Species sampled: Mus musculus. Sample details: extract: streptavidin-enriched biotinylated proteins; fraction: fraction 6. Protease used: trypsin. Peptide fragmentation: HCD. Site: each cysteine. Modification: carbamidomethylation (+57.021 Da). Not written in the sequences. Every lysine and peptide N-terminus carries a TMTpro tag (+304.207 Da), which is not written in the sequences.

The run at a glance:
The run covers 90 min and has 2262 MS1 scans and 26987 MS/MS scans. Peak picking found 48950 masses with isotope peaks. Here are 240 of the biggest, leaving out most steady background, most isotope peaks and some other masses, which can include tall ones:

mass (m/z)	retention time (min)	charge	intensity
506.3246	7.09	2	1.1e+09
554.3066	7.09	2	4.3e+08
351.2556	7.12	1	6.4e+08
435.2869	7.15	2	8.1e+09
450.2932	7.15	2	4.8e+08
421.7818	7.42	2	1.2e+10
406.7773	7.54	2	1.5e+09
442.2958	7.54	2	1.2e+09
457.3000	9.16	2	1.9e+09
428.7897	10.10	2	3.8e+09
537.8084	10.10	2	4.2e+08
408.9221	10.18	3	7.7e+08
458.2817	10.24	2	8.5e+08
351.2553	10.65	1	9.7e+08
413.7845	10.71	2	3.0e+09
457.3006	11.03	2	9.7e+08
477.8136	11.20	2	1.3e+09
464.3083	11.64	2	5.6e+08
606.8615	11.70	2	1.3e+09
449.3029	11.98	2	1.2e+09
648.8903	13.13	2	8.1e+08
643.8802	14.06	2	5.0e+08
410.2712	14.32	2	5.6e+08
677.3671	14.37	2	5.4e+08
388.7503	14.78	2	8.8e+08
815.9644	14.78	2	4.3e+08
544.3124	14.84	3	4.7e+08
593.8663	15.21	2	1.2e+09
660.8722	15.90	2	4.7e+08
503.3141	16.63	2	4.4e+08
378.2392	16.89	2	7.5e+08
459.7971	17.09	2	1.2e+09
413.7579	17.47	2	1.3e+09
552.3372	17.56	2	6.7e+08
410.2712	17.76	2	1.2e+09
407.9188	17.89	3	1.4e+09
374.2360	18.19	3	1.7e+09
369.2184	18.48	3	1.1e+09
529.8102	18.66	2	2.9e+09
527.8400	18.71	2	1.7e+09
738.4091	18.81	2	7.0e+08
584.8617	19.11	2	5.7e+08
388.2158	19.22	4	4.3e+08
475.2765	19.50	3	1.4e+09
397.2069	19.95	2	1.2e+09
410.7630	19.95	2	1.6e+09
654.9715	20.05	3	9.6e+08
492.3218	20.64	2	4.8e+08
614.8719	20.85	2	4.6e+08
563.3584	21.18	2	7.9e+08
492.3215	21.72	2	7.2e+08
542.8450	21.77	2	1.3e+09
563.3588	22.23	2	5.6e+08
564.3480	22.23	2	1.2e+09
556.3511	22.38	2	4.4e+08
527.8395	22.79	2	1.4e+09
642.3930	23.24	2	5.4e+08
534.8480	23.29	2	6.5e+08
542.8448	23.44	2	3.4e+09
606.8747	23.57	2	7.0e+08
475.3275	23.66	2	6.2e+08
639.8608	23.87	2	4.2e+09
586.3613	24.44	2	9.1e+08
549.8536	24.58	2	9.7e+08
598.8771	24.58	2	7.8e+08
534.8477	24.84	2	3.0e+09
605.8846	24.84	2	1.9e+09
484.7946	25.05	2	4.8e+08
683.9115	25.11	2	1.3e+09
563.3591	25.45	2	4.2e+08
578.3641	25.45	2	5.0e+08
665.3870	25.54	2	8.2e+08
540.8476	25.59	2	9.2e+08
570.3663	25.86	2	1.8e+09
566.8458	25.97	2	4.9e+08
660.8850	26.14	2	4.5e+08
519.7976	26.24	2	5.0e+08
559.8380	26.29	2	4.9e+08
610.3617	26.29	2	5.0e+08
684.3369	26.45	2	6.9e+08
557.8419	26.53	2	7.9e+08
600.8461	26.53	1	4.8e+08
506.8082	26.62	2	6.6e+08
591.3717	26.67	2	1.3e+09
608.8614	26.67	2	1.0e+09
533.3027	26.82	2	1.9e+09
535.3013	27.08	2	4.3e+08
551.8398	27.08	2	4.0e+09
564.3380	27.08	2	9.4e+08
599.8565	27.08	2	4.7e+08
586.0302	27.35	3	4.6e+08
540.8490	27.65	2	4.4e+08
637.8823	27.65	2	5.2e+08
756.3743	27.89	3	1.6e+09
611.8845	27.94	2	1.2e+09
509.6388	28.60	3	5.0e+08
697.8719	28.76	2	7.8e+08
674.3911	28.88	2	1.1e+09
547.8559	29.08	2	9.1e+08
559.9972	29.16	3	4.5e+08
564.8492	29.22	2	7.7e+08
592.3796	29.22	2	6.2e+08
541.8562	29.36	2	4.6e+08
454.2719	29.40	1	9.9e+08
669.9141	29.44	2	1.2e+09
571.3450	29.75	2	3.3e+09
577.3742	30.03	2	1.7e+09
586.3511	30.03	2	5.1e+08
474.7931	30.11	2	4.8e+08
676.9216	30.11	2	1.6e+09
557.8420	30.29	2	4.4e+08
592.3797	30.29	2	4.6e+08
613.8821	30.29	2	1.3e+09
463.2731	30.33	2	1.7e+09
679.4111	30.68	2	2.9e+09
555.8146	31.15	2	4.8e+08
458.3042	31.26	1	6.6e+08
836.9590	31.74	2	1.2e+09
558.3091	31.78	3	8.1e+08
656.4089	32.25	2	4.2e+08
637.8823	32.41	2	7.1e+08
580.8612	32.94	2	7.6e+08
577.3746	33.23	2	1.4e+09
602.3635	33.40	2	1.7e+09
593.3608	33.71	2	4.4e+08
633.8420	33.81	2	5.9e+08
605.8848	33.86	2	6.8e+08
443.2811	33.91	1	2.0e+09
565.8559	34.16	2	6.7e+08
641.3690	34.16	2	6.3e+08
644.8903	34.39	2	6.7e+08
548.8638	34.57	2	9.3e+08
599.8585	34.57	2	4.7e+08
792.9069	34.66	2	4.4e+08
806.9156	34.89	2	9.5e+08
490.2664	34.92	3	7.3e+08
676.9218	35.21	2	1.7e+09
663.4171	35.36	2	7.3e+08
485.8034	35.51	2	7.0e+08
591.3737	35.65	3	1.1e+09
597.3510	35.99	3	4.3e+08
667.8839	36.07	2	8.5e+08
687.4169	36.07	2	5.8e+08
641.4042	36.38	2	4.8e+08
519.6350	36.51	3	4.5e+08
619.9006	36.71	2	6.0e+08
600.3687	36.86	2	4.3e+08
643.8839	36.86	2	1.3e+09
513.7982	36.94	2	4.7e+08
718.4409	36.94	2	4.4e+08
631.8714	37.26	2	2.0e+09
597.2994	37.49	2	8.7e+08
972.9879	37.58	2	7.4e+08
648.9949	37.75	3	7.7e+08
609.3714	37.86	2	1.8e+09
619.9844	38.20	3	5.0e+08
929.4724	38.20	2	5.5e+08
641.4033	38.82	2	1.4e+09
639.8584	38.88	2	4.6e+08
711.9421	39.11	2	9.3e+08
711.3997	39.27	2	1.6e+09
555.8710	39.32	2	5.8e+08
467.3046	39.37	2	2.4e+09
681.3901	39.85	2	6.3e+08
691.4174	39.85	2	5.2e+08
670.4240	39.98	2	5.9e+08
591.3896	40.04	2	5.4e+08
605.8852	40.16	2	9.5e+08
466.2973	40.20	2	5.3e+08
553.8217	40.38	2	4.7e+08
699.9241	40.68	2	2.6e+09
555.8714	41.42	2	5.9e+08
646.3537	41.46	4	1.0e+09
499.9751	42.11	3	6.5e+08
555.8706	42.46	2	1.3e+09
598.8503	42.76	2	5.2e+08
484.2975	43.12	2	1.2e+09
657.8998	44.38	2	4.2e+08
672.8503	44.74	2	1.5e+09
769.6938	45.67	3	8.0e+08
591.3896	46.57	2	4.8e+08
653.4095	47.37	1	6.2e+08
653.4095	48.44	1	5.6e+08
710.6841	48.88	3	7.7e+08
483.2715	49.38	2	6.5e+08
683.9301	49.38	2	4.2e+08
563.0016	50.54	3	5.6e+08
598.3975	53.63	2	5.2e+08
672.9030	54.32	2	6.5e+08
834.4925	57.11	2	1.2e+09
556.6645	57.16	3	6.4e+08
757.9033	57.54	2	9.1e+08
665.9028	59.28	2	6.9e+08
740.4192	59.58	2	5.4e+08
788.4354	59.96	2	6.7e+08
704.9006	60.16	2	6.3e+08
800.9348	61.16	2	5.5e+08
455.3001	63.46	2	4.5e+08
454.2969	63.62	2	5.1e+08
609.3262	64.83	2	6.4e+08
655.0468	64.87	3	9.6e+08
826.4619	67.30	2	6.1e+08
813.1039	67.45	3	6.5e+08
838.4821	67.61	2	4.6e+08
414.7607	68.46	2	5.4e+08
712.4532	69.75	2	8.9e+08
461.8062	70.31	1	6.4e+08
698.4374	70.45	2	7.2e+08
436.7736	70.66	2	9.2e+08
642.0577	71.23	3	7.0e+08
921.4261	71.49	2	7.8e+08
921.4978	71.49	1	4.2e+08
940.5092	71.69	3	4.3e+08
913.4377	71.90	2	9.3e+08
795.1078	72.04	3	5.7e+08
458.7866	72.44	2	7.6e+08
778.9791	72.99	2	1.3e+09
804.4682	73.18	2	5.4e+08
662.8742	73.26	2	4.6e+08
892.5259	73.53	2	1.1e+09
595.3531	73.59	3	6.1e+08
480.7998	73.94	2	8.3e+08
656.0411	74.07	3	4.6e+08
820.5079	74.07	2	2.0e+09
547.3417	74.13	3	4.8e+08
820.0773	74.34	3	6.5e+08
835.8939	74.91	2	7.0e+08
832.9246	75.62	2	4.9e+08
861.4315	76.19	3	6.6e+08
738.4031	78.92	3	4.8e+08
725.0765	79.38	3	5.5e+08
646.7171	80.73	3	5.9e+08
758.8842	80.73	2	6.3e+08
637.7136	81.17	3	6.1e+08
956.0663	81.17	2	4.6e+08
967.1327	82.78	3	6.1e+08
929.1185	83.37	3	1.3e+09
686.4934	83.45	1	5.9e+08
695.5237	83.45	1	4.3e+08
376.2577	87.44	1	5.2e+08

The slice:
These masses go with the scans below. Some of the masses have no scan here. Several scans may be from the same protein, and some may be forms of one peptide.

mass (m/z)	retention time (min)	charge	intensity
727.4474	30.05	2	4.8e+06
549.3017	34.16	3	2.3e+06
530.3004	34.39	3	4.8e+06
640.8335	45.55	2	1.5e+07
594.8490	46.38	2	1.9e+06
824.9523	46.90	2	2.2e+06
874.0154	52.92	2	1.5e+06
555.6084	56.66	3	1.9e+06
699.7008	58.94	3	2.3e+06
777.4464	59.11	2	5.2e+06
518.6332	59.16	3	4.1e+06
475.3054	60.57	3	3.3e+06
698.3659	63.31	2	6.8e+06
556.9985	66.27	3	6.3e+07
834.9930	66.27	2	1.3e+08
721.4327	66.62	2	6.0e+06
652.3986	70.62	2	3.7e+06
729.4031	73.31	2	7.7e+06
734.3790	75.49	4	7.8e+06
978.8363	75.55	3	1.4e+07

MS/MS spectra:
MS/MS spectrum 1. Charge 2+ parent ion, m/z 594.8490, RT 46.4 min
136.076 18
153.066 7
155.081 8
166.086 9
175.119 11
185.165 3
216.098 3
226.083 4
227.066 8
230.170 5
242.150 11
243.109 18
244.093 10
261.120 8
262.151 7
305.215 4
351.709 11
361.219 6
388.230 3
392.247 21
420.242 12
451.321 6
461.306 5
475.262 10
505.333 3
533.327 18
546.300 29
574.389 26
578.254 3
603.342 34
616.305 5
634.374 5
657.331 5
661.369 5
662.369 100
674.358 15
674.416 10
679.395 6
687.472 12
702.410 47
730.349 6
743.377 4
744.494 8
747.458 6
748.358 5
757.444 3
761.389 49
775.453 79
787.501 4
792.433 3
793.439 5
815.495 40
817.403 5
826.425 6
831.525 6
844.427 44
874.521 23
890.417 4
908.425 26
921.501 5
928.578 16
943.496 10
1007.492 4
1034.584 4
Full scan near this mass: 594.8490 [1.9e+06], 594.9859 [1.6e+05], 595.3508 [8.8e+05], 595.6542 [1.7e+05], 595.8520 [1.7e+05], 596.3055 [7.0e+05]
Proposed peptide: SPNVLLQN (fairly high)
Matched peaks:
243.109	y2-H2O+
244.093	y2-NH3+
261.120	y2+
305.215	intact tag
392.247	b1+
461.306	a2+
603.342	b3+
674.416	a4+
702.410	b4+
787.501	a5+
815.495	b5+
928.578	b6+

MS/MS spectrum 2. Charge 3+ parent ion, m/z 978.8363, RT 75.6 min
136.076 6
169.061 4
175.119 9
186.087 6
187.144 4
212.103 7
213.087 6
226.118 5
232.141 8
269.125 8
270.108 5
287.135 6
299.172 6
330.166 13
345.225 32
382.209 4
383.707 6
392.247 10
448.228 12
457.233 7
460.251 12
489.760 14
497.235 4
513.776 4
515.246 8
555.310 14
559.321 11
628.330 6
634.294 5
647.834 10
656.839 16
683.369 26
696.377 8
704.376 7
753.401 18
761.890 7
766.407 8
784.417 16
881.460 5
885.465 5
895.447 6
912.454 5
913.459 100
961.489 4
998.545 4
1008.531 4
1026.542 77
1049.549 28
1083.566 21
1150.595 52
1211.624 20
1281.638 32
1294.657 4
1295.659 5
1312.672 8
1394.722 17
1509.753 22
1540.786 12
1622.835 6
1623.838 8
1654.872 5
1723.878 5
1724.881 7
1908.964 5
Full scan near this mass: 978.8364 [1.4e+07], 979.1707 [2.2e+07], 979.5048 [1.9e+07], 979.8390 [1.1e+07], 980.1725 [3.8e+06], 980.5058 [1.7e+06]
Proposed peptide: SYQTEIGQTLDLMTAPQGHVDLGR (high)
Matched peaks:
136.076	Y immonium
175.119	y1+
186.087	GQ internal
226.118	PQ internal
232.141	y2+
269.125	GQT-H2O internal
287.135	GQT internal
299.172	IGQ internal
330.166	TLD internal
345.225	y3+
392.247	b1+
460.251	y4+
489.760	y9++
555.310	b2+
559.321	y5+
634.294	PQGHVD internal
683.369	b3+
696.377	y6+
753.401	y7+
766.407	b4-H2O+
784.417	b4+
881.460	y8+
885.465	a5+
895.447	b5-H2O+
913.459	b5+
961.489	y9-NH3+
998.545	a6+
1008.531	b6-H2O+
1026.542	b6+
1049.549	y10+
1083.566	b7+
1150.595	y11+
1211.624	b8+
1281.638	y12+
1294.657	b9-H2O+
1295.659	b9-H2O+ isotope
1312.672	b9+
1394.722	y13+
1509.753	y14+
1540.786	b11+
1622.835	y15+
1623.838	y15+ isotope
1723.878	y16+
1724.881	y16+ isotope
1908.964	y18+

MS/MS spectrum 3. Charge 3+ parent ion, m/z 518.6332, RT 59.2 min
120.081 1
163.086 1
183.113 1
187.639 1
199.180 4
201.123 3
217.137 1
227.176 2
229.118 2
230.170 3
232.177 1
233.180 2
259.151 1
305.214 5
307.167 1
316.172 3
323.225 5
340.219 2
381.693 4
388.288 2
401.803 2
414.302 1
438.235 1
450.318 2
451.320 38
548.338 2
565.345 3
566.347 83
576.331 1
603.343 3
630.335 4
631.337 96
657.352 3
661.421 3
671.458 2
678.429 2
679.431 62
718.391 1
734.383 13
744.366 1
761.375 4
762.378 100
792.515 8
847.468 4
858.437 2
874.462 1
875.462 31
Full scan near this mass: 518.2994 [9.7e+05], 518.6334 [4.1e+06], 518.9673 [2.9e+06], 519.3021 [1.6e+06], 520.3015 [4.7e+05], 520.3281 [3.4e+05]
Proposed peptide: PDNMLLDK (high)
Matched peaks:
199.180	LL-CO internal
201.123	LD-CO internal
227.176	LL internal
229.118	LD internal
305.214	intact tag
340.219	y3++
451.320	y1+
548.338	y2-H2O+
566.347	y2+
603.343	a3+
631.337	b3+
661.421	y3-H2O+
679.431	y3+
734.383	a4+
744.366	b4-H2O+
762.378	b4+
792.515	y4+
847.468	a5+
858.437	b5-NH3+
875.462	b5+

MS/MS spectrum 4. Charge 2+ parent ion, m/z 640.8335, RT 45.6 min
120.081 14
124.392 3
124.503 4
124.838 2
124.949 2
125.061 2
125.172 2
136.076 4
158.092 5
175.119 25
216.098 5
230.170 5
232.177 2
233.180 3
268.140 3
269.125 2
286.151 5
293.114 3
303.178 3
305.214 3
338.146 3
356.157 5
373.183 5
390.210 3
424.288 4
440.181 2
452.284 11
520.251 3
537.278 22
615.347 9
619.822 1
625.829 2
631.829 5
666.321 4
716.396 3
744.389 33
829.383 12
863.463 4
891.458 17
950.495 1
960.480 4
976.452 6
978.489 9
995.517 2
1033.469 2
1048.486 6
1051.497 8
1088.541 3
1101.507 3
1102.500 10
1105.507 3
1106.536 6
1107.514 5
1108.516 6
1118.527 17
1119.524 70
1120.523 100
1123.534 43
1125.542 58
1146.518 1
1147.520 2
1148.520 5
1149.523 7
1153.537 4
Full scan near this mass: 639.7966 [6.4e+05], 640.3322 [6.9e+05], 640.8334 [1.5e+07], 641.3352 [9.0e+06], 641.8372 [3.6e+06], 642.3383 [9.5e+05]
Proposed peptide: FYEFSQR (high)
Matched peaks:
120.081	F immonium
136.076	Y immonium
158.092	y1-NH3+
175.119	y1+
286.151	y2-NH3+
303.178	y2+
305.214	intact tag
373.183	y3-NH3+
390.210	y3+
424.288	a1+
440.181	YEF internal
452.284	b1+
520.251	y4-NH3+
537.278	y4+
615.347	b2+
631.829	precursor-H2O++
666.321	y5+
716.396	a3+
744.389	b3+
829.383	y6+
863.463	a4+
891.458	b4+
950.495	a5+
960.480	b5-H2O+
978.489	b5+
1088.541	b6-H2O+

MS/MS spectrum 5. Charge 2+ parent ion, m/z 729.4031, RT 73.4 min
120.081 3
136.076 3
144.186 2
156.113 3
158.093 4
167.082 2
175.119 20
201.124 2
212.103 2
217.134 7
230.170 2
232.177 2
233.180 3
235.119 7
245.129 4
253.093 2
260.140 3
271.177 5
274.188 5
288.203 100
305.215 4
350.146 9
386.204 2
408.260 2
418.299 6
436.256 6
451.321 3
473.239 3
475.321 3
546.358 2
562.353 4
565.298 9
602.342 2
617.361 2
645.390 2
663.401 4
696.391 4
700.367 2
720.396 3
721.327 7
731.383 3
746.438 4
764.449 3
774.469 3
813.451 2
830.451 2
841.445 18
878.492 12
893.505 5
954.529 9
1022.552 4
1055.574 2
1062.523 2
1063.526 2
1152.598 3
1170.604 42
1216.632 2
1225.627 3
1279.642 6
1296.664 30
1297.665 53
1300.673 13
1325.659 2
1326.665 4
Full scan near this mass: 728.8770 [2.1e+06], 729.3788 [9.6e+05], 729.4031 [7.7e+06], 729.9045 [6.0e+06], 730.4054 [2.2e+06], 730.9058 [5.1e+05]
Proposed peptide: MEYILTDIR (high)
Matched peaks:
136.076	Y immonium
158.093	y1-NH3+
175.119	y1+
271.177	y2-NH3+
288.203	y2+
305.215	intact tag
386.204	y3-NH3+
408.260	a1+
436.256	b1+
565.298	b2+
617.361	y5+
700.367	a3+
720.396	precursor-H2O++
813.451	a4+
841.445	b4+
893.505	y7+
954.529	b5+
1022.552	y8+
1055.574	b6+
1152.598	b7-H2O+
1170.604	b7+

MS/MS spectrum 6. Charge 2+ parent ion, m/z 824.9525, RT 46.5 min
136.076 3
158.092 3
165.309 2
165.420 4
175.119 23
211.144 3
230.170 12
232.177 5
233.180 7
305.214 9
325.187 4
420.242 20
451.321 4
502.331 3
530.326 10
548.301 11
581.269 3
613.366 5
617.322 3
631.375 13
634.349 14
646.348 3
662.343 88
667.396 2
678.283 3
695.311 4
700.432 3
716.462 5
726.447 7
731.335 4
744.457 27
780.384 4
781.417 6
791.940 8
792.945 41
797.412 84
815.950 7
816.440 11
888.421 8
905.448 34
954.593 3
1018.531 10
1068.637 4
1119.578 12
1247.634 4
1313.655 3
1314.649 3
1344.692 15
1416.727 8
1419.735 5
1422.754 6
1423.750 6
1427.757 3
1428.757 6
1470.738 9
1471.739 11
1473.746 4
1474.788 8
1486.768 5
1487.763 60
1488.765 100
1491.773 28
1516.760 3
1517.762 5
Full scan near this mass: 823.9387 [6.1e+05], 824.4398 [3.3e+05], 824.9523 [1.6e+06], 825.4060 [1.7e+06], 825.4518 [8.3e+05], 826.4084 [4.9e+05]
Proposed peptide: PQTLPLNYQDR (high)
Matched peaks:
136.076	Y immonium
158.092	y1-NH3+
175.119	y1+
305.214	intact tag
325.187	PLN internal
502.331	a2+
530.326	b2+
581.269	y4+
613.366	b3-H2O+
631.375	b3+
678.283	y5-NH3+
695.311	y5+
716.462	a4+
726.447	b4-H2O+
731.335	PLNYQD internal
744.457	b4+
815.950	precursor-H2O++
816.440	precursor-NH3++
888.421	y7-NH3+
905.448	y7+
954.593	b6+
1018.531	y8+
1068.637	b7+
1119.578	y9+
1247.634	y10+
1474.788	b10+

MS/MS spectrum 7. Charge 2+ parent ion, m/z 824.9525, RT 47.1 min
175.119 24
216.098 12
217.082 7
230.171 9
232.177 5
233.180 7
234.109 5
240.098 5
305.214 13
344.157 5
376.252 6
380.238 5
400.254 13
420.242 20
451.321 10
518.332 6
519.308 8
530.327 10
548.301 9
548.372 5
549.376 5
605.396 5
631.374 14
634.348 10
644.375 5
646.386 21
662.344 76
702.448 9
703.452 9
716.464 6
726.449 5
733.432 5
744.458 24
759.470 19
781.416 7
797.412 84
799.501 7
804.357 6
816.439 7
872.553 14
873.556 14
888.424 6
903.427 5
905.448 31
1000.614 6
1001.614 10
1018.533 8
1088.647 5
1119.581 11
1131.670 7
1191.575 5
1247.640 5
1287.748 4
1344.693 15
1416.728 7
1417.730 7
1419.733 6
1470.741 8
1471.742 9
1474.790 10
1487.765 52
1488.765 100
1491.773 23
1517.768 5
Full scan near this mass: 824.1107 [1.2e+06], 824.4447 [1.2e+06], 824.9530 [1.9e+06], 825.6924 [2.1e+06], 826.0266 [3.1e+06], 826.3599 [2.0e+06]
The same precursor as scan 6. Shared peaks include that scan's b3+, b4+, b10+, y1+, y7+, y8+, y9+ and y10+.
Proposed peptide: PQTLPLNYQDR (high)
Matched peaks:
175.119	y1+
305.214	intact tag
530.327	b2+
631.374	b3+
716.464	a4+
726.449	b4-H2O+
744.458	b4+
816.439	precursor-NH3++
888.424	y7-NH3+
905.448	y7+
1018.533	y8+
1119.581	y9+
1247.640	y10+
1474.790	b10+

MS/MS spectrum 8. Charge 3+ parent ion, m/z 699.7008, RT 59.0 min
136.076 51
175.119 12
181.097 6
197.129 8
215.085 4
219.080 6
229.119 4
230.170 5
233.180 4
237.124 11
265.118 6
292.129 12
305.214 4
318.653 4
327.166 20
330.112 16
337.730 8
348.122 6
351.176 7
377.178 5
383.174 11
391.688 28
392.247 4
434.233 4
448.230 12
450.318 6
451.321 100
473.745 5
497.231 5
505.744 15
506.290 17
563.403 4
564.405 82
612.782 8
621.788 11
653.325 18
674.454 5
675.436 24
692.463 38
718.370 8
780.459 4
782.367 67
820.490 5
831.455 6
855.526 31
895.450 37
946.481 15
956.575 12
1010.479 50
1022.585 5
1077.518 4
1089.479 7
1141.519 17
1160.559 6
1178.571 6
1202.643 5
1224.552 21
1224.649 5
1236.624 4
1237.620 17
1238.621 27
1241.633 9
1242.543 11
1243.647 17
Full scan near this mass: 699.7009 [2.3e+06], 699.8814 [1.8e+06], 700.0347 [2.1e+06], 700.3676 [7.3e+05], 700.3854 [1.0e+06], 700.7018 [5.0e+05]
Proposed peptide: SNM(ox)EIDMTYQLK (high)
Matched peaks:
136.076	Y immonium
229.119	ID internal
237.124	TY-CO internal
265.118	TY internal
292.129	YQ internal
305.214	intact tag
330.112	DMT-H2O internal
348.122	DMT internal
392.247	b1+
451.321	y1+
506.290	b2+
564.405	y2+
653.325	b3+
674.454	y3-H2O+
675.436	y3-NH3+
692.463	y3+
718.370	b4-CH4SO+
782.367	b4+
831.455	b5-CH4SO+
855.526	y4+
895.450	b5+
946.481	b6-CH4SO+
956.575	y5+
1010.479	b6+
1077.518	b7-CH4SO+
1141.519	b7+
1178.571	b8-CH4SO+
1202.643	y7+
1224.552	b8-H2O+
Likely interfering peptide: FLSQIESDR, charge 2, m/z 699.88; its peaks: y1+ 175.119, y3+ 377.178, b4+ 780.459, b6+ 1022.585, b8+ 1224.649

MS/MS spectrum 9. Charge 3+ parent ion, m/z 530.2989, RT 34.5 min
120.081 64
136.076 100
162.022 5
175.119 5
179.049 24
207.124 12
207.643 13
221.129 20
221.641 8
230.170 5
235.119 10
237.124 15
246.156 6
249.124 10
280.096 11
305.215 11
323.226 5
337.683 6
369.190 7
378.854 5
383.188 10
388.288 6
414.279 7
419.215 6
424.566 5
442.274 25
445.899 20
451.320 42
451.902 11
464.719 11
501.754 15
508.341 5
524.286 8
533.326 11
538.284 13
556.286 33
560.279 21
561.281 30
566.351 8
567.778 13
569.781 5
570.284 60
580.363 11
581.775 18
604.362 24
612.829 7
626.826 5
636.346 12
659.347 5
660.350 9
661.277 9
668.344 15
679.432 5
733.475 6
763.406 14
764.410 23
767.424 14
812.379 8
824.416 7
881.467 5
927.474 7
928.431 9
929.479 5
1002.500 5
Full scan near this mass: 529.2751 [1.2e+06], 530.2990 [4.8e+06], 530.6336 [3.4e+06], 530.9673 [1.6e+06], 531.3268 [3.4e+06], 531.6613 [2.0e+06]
Proposed peptide: LDAYNQEK (high)
Matched peaks:
136.076	Y immonium
305.215	intact tag
451.320	y1+
533.326	b2+
580.363	y2+
604.362	b3+
767.424	b4+
881.467	b5+

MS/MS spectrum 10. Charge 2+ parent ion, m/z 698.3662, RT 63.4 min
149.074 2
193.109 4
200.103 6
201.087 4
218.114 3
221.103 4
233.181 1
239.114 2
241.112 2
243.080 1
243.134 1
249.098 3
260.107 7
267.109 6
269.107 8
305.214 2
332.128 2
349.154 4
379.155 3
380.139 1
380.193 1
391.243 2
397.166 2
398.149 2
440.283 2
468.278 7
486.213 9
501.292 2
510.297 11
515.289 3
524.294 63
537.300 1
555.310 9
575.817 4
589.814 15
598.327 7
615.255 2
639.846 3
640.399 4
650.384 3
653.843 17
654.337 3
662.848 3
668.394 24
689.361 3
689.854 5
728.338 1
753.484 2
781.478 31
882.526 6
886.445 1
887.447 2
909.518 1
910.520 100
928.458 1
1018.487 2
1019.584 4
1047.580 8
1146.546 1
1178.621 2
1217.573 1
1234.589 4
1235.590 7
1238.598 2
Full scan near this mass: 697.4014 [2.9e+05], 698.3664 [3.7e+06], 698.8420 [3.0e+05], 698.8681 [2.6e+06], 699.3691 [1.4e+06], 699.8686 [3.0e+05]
Proposed peptide: YSLLEHMQA (high)
Matched peaks:
200.103	y2-H2O+
201.087	y2-NH3+
218.114	y2+
239.114	EH-CO internal
241.112	HM-CO internal
243.134	LE internal
249.098	EH-H2O internal
260.107	MQ internal
267.109	EH internal
269.107	HM internal
305.214	intact tag
332.128	y3-NH3+
349.154	y3+
380.139	EHM-H2O internal
380.193	LEH internal
397.166	HMQ internal
398.149	EHM internal
440.283	a1+
468.278	b1+
486.213	y4+
515.289	b6-H2O++
524.294	b6++
537.300	b2-H2O+
555.310	b2+
589.814	b7++
615.255	y5+
640.399	a3+
650.384	b3-H2O+
653.843	b8++
668.394	b3+
689.361	precursor-H2O++
689.854	precursor-NH3++
728.338	y6+
753.484	a4+
781.478	b4+
882.526	a5+
910.520	b5+
928.458	y8+
1019.584	a6+
1047.580	b6+
1178.621	b7+

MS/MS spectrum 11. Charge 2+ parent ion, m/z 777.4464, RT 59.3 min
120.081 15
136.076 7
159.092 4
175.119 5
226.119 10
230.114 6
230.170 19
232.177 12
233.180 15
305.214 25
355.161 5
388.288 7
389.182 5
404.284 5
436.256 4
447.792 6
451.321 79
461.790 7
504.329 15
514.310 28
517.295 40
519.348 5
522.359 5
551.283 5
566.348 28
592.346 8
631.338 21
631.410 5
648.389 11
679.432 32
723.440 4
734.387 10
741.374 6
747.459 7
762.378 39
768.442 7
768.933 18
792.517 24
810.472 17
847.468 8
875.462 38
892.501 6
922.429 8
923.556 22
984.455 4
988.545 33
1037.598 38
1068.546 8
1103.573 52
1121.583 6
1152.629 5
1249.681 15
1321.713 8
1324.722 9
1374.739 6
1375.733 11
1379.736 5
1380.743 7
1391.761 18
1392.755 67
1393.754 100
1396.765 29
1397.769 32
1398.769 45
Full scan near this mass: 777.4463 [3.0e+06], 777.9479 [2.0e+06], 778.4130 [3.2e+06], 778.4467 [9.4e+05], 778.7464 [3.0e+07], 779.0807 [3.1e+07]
The same neutral mass as scan 3, at another charge and at about the same time. Recurring here: that scan's b3+, b4+, b5+, y1+, y2+, y3+ and y4+.
Proposed peptide: PDNMLLDK (high)
Matched peaks:
305.214	intact tag
451.321	y1+
517.295	b2+
566.348	y2+
631.338	b3+
679.432	y3+
734.387	a4+
762.378	b4+
768.442	precursor-H2O++
768.933	precursor-NH3++
792.517	y4+
847.468	a5+
875.462	b5+
923.556	y5+
988.545	b6+
1037.598	y6+
1103.573	b7+
1152.629	y7+

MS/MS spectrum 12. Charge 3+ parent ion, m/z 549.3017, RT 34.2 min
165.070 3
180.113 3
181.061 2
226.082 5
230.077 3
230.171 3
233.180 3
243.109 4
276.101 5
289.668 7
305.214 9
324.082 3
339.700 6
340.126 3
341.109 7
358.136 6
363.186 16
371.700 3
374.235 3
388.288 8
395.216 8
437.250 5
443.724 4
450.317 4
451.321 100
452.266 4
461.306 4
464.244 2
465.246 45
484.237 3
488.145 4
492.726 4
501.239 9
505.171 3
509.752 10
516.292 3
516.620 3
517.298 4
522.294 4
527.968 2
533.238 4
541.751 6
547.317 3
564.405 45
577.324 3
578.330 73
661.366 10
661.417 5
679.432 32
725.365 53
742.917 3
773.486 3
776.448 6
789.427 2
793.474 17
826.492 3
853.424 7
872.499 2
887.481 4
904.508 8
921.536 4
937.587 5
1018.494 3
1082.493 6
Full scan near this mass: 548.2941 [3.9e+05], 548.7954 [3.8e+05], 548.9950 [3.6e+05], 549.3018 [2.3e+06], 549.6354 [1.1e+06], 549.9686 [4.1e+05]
Proposed peptide: CLM(ox)QNDLK (high)
Matched peaks:
230.077	ND internal
243.109	QN internal
276.101	M(ox)Q internal
305.214	intact tag
358.136	QND internal
437.250	a1+
451.321	y1+
452.266	y5-H2O++
465.246	b1+
505.171	M(ox)QND internal
527.968	precursor-CH4SO+++
564.405	y2+
578.330	b2+
661.366	b3-CH4SO+
661.417	y3-H2O+
679.432	y3+
725.365	b3+
776.448	y4-NH3+
789.427	b4-CH4SO+
793.474	y4+
853.424	b4+
904.508	y5-NH3+
921.536	y5+
1018.494	b6-CH4SO+
1082.493	b6+

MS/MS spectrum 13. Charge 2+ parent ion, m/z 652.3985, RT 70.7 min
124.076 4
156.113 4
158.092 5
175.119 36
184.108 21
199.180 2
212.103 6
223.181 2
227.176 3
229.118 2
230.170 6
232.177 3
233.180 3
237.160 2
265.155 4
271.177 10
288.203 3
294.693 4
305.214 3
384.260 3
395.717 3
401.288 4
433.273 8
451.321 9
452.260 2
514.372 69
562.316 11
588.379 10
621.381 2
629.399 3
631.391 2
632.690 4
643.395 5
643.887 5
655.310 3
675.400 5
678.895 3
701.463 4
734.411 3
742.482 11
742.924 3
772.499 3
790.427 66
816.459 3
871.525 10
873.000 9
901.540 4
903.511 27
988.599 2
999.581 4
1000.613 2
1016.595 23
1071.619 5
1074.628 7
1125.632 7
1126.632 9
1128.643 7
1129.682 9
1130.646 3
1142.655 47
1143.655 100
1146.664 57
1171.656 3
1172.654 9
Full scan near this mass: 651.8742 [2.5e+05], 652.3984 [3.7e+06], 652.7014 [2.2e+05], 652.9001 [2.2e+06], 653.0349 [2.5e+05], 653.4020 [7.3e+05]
Proposed peptide: QELDLLLR (fairly high)
Matched peaks:
158.092	y1-NH3+
175.119	y1+
199.180	LL-CO internal
227.176	LL internal
229.118	LD internal
271.177	y2-NH3+
288.203	y2+
305.214	intact tag
384.260	y3-NH3+
401.288	y3+
433.273	b1+
514.372	y4+
562.316	b2+
629.399	y5+
643.395	precursor-H2O++
643.887	precursor-NH3++
675.400	b3+
742.482	y6+
790.427	b4+
871.525	y7+
903.511	b5+
988.599	a6+
1016.595	b6+
1129.682	b7+

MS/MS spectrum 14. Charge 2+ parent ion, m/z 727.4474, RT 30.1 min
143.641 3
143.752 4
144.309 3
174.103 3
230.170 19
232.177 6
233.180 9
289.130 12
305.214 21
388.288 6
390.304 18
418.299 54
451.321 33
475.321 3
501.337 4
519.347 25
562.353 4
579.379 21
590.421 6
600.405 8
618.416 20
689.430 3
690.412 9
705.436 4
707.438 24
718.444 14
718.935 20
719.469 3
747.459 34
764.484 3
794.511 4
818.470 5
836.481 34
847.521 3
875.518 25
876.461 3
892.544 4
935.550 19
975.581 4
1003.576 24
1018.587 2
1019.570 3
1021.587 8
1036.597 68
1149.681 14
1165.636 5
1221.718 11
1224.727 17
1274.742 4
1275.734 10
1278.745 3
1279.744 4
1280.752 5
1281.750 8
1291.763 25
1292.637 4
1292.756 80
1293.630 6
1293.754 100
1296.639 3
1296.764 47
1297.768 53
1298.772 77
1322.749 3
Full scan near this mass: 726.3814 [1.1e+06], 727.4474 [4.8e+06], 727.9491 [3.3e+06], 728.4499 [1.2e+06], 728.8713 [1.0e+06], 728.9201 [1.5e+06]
Proposed peptide: ITVEQQK (high)
Matched peaks:
305.214	intact tag
390.304	a1+
418.299	b1+
451.321	y1+
501.337	b2-H2O+
519.347	b2+
562.353	y2-NH3+
579.379	y2+
590.421	a3+
600.405	b3-H2O+
618.416	b3+
689.430	y3-H2O+
690.412	y3-NH3+
707.438	y3+
718.444	precursor-H2O++
718.935	precursor-NH3++
747.459	b4+
818.470	y4-H2O+
836.481	y4+
847.521	a5+
875.518	b5+
935.550	y5+
975.581	a6+
1003.576	b6+
1018.587	y6-H2O+
1019.570	y6-NH3+
1036.597	y6+

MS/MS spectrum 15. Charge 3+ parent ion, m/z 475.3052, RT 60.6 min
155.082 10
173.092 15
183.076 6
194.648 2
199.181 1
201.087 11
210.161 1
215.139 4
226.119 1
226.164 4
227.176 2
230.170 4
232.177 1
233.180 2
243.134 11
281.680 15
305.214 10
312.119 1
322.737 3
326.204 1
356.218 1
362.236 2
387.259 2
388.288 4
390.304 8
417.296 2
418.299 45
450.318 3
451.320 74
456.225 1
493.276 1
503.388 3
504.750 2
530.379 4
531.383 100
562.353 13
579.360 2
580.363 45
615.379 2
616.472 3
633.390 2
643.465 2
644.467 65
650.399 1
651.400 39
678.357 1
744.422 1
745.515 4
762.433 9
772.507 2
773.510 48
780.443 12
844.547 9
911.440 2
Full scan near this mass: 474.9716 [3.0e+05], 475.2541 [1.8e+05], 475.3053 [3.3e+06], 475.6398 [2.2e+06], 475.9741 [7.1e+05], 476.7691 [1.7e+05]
Proposed peptide: LLLEAEK (medium) or IILEAEK (very low)
Matched peaks, assuming the first:
173.092	EA-CO internal
183.076	EA-H2O internal
199.181	LL-CO internal
201.087	EA internal
215.139	LE-CO internal
226.164	y1++
227.176	LL internal
243.134	LE internal
281.680	y2-H2O++
305.214	intact tag
326.204	y3++
356.218	LLE internal
390.304	a1+
418.299	b1+
451.320	y1+
503.388	a2+
531.383	b2+
562.353	y2-H2O+
580.363	y2+
616.472	a3+
633.390	y3-H2O+
644.467	b3+
651.400	y3+
745.515	a4+
762.433	y4-H2O+
773.510	b4+
780.443	y4+
844.547	b5+

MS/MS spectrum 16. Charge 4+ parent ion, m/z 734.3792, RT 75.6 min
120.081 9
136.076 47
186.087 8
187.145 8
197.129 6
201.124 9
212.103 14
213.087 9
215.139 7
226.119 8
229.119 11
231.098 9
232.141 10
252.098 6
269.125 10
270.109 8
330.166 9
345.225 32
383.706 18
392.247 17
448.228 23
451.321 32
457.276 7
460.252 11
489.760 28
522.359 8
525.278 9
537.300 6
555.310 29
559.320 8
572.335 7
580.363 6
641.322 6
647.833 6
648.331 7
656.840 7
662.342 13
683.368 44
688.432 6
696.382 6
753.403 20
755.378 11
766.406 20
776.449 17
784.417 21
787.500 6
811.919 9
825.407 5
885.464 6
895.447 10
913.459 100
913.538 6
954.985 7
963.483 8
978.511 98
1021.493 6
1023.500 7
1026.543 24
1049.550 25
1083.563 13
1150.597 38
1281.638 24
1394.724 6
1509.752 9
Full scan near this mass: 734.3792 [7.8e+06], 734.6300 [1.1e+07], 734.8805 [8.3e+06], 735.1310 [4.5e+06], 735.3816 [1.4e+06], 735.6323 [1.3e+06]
Same neutral mass as scan 2, in a different charge state and at about the same time. Shared peaks include scan 2's y6+, y7+, y9++, y10+, y11+, y12+, y13+ and y14+.
Proposed peptide: SYQTEIGQTLDLMTAPQGHVDLGR (high)
Matched peaks:
136.076	Y immonium
186.087	GQ internal
187.145	TL-CO internal
197.129	TL-H2O internal
201.124	LD-CO internal
213.087	TE-H2O internal
215.139	TL internal
226.119	PQ internal
229.119	LD internal
231.098	TE internal
232.141	y2+
330.166	TLD internal
345.225	y3+
392.247	b1+
460.252	y4+
489.760	y9++
525.278	y10++
537.300	b2-H2O+
555.310	b2+
559.320	y5+
641.322	y12++
683.368	b3+
696.382	y6+
753.403	y7+
755.378	y14++
766.406	b4-H2O+
784.417	b4+
811.919	y15++
885.464	a5+
895.447	b5-H2O+
913.459	b5+
954.985	y18++
978.511	y9+
1026.543	b6+
1049.550	y10+
1083.563	b7+
1150.597	y11+
1281.638	y12+
1394.724	y13+
1509.752	y14+

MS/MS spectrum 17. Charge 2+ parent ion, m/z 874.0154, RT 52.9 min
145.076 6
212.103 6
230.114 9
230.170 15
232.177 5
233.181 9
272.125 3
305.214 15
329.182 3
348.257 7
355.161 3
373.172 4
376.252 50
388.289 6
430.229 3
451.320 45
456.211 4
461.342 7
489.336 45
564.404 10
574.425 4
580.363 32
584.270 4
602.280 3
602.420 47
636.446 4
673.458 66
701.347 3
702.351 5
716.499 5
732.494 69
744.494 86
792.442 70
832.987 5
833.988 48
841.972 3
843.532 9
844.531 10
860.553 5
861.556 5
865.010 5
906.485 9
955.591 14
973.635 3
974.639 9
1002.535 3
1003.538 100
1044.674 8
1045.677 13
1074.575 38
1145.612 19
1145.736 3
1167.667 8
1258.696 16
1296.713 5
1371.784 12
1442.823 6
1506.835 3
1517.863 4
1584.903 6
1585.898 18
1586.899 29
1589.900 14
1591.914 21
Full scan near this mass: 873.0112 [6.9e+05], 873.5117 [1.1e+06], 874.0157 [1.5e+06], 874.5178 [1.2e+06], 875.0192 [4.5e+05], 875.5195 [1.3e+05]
Proposed peptide: AILAAPNPDEK (high)
Matched peaks:
212.103	PN internal
305.214	intact tag
348.257	a1+
376.252	b1+
451.320	y1+
461.342	a2+
489.336	b2+
574.425	a3+
580.363	y2+
602.420	b3+
673.458	b4+
716.499	a5+
744.494	b5+
792.442	y4+
865.010	precursor-H2O++
906.485	y5+
955.591	b7+
1003.538	y6+
1074.575	y7+
1145.612	y8+
1167.667	b9+
1258.696	y9+
1296.713	b10+
1371.784	y10+

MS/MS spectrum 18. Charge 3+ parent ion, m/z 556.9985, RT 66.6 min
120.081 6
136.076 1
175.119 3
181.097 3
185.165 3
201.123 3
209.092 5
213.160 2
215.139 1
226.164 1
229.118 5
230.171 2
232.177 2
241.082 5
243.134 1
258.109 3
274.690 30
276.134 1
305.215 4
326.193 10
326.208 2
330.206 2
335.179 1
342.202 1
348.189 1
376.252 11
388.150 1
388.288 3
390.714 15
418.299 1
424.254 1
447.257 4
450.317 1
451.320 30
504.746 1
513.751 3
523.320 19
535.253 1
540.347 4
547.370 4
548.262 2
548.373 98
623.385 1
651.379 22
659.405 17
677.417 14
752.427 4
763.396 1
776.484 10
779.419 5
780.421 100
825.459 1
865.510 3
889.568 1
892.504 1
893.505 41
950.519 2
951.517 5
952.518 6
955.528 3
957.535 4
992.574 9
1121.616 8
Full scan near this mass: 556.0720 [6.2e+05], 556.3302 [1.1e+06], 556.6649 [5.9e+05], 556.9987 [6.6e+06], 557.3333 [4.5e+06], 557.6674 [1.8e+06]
Proposed peptide: AFQELVEPK (high)
Matched peaks:
120.081	F immonium
185.165	LV-CO internal
201.123	VE-CO internal
213.160	LV internal
215.139	EL-CO internal
226.164	y1++
229.118	VE internal
243.134	EL internal
258.109	QE internal
274.690	y2++
276.134	FQ internal
305.215	intact tag
330.206	y3-H2O++
342.202	ELV internal
376.252	b1+
451.320	y1+
523.320	b2+
548.373	y2+
623.385	a3+
651.379	b3+
659.405	y3-H2O+
677.417	y3+
752.427	a4+
763.396	b4-NH3+
776.484	y4+
780.421	b4+
865.510	a5+
889.568	y5+
893.505	b5+
992.574	b6+
1121.616	b7+

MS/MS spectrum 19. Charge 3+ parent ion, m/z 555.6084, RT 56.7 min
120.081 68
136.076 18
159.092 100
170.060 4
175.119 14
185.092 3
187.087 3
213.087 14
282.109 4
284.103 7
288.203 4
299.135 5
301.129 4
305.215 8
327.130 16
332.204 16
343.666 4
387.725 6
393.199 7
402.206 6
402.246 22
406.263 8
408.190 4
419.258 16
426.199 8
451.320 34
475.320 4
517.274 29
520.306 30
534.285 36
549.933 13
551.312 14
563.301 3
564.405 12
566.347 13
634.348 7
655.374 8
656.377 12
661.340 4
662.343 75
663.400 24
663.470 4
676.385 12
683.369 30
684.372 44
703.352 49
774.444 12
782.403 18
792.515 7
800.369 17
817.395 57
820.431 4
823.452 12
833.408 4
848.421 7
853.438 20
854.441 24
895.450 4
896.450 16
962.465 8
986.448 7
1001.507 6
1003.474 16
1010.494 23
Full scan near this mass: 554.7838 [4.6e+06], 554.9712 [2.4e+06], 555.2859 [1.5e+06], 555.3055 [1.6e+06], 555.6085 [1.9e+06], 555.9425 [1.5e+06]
Proposed peptide: NDQWNWDNIR (high)
Matched peaks:
159.092	W immonium
175.119	y1+
288.203	y2+
301.129	WN internal
305.215	intact tag
343.666	y5-NH3++
402.246	y3+
419.258	b1+
517.274	y4+
534.285	b2+
549.933	precursor-NH3+++
634.348	a3+
662.343	b3+
703.352	y5+
800.369	y6-NH3+
817.395	y6+
820.431	a4+
848.421	b4+
962.465	b5+
986.448	y7-NH3+
1003.474	y7+

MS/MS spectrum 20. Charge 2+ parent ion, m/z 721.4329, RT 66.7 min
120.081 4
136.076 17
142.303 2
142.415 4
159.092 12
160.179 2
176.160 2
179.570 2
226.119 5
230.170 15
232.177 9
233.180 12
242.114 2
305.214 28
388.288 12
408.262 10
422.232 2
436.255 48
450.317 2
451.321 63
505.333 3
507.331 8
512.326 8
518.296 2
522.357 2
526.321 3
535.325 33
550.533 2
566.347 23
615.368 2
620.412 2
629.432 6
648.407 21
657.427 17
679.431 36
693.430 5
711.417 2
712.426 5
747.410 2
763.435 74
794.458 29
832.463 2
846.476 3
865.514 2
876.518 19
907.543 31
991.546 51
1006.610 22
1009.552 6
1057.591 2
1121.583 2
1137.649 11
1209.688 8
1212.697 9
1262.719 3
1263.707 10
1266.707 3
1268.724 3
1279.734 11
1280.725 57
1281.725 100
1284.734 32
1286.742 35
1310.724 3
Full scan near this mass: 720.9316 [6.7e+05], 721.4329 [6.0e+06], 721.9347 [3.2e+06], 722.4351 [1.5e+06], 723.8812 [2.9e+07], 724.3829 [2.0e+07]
Proposed peptide: MVLDIDK (high)
Matched peaks:
305.214	intact tag
408.262	a1+
436.255	b1+
451.321	y1+
507.331	a2+
535.325	b2+
566.347	y2+
620.412	a3+
648.407	b3+
679.431	y3+
712.426	precursor-H2O++
763.435	b4+
794.458	y4+
876.518	b5+
907.543	y5+
991.546	b6+
1006.610	y6+

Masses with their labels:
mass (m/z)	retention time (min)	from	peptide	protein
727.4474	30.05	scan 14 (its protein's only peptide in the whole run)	ITVEQQK	Rab8a (rests on one peptide)
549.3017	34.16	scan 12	CLM(ox)QNDLK	Rock2
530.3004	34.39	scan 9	LDAYNQEK	Fdps
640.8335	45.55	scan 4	FYEFSQR	Cyrib
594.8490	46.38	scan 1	SPNVLLQN	Tubgcp3
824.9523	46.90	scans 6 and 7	PQTLPLNYQDR	Tubgcp3
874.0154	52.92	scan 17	AILAAPNPDEK	Stx1b
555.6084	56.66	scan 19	NDQWNWDNIR	Rock2
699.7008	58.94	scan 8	SNM(ox)EIDMTYQLK	Rock2
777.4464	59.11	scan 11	PDNMLLDK	Rock2 (or a close relative)
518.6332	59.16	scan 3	PDNMLLDK	Rock2 (or a close relative)
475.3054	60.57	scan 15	LLLEAEK (I or L uncertain)	Rock2 (or a close relative)
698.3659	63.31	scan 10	YSLLEHMQA	Tubgcp3
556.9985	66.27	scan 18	AFQELVEPK	Fdps
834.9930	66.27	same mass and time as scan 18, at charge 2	AFQELVEPK	Fdps
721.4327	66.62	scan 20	MVLDIDK	Rock2 (or a close relative)
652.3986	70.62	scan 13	QELDLLLR	Naglu
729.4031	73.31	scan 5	MEYILTDIR	Tubgcp3
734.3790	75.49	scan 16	SYQTEIGQTLDLMTAPQGHVDLGR	Fdps
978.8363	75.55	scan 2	SYQTEIGQTLDLMTAPQGHVDLGR	Fdps

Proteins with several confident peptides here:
- Scans 1, 5, 6, 7 and 10: 4 peptides of Gamma-tubulin complex component 3 (Tubgcp3, P58854). These scans cover residues 8-15, 136-146, 551-559 and 671-679 of its 905 residues.
- Scans 2, 9, 16 and 18: 3 peptides of Farnesyl pyrophosphate synthase (Fdps, Q920E5). These scans cover residues 7-14, 67-75 and 164-187 of its 353 residues.
- Scans 3, 8, 11, 12, 15, 19 and 20: 6 peptides of Rho-associated protein kinase 2 (Rock2, P70336). These scans cover residues 217-224, 356-365, 684-695, 753-759, 804-811 and 1198-1204 of its 1388 residues. 3 of the peptides could also come from a close relative.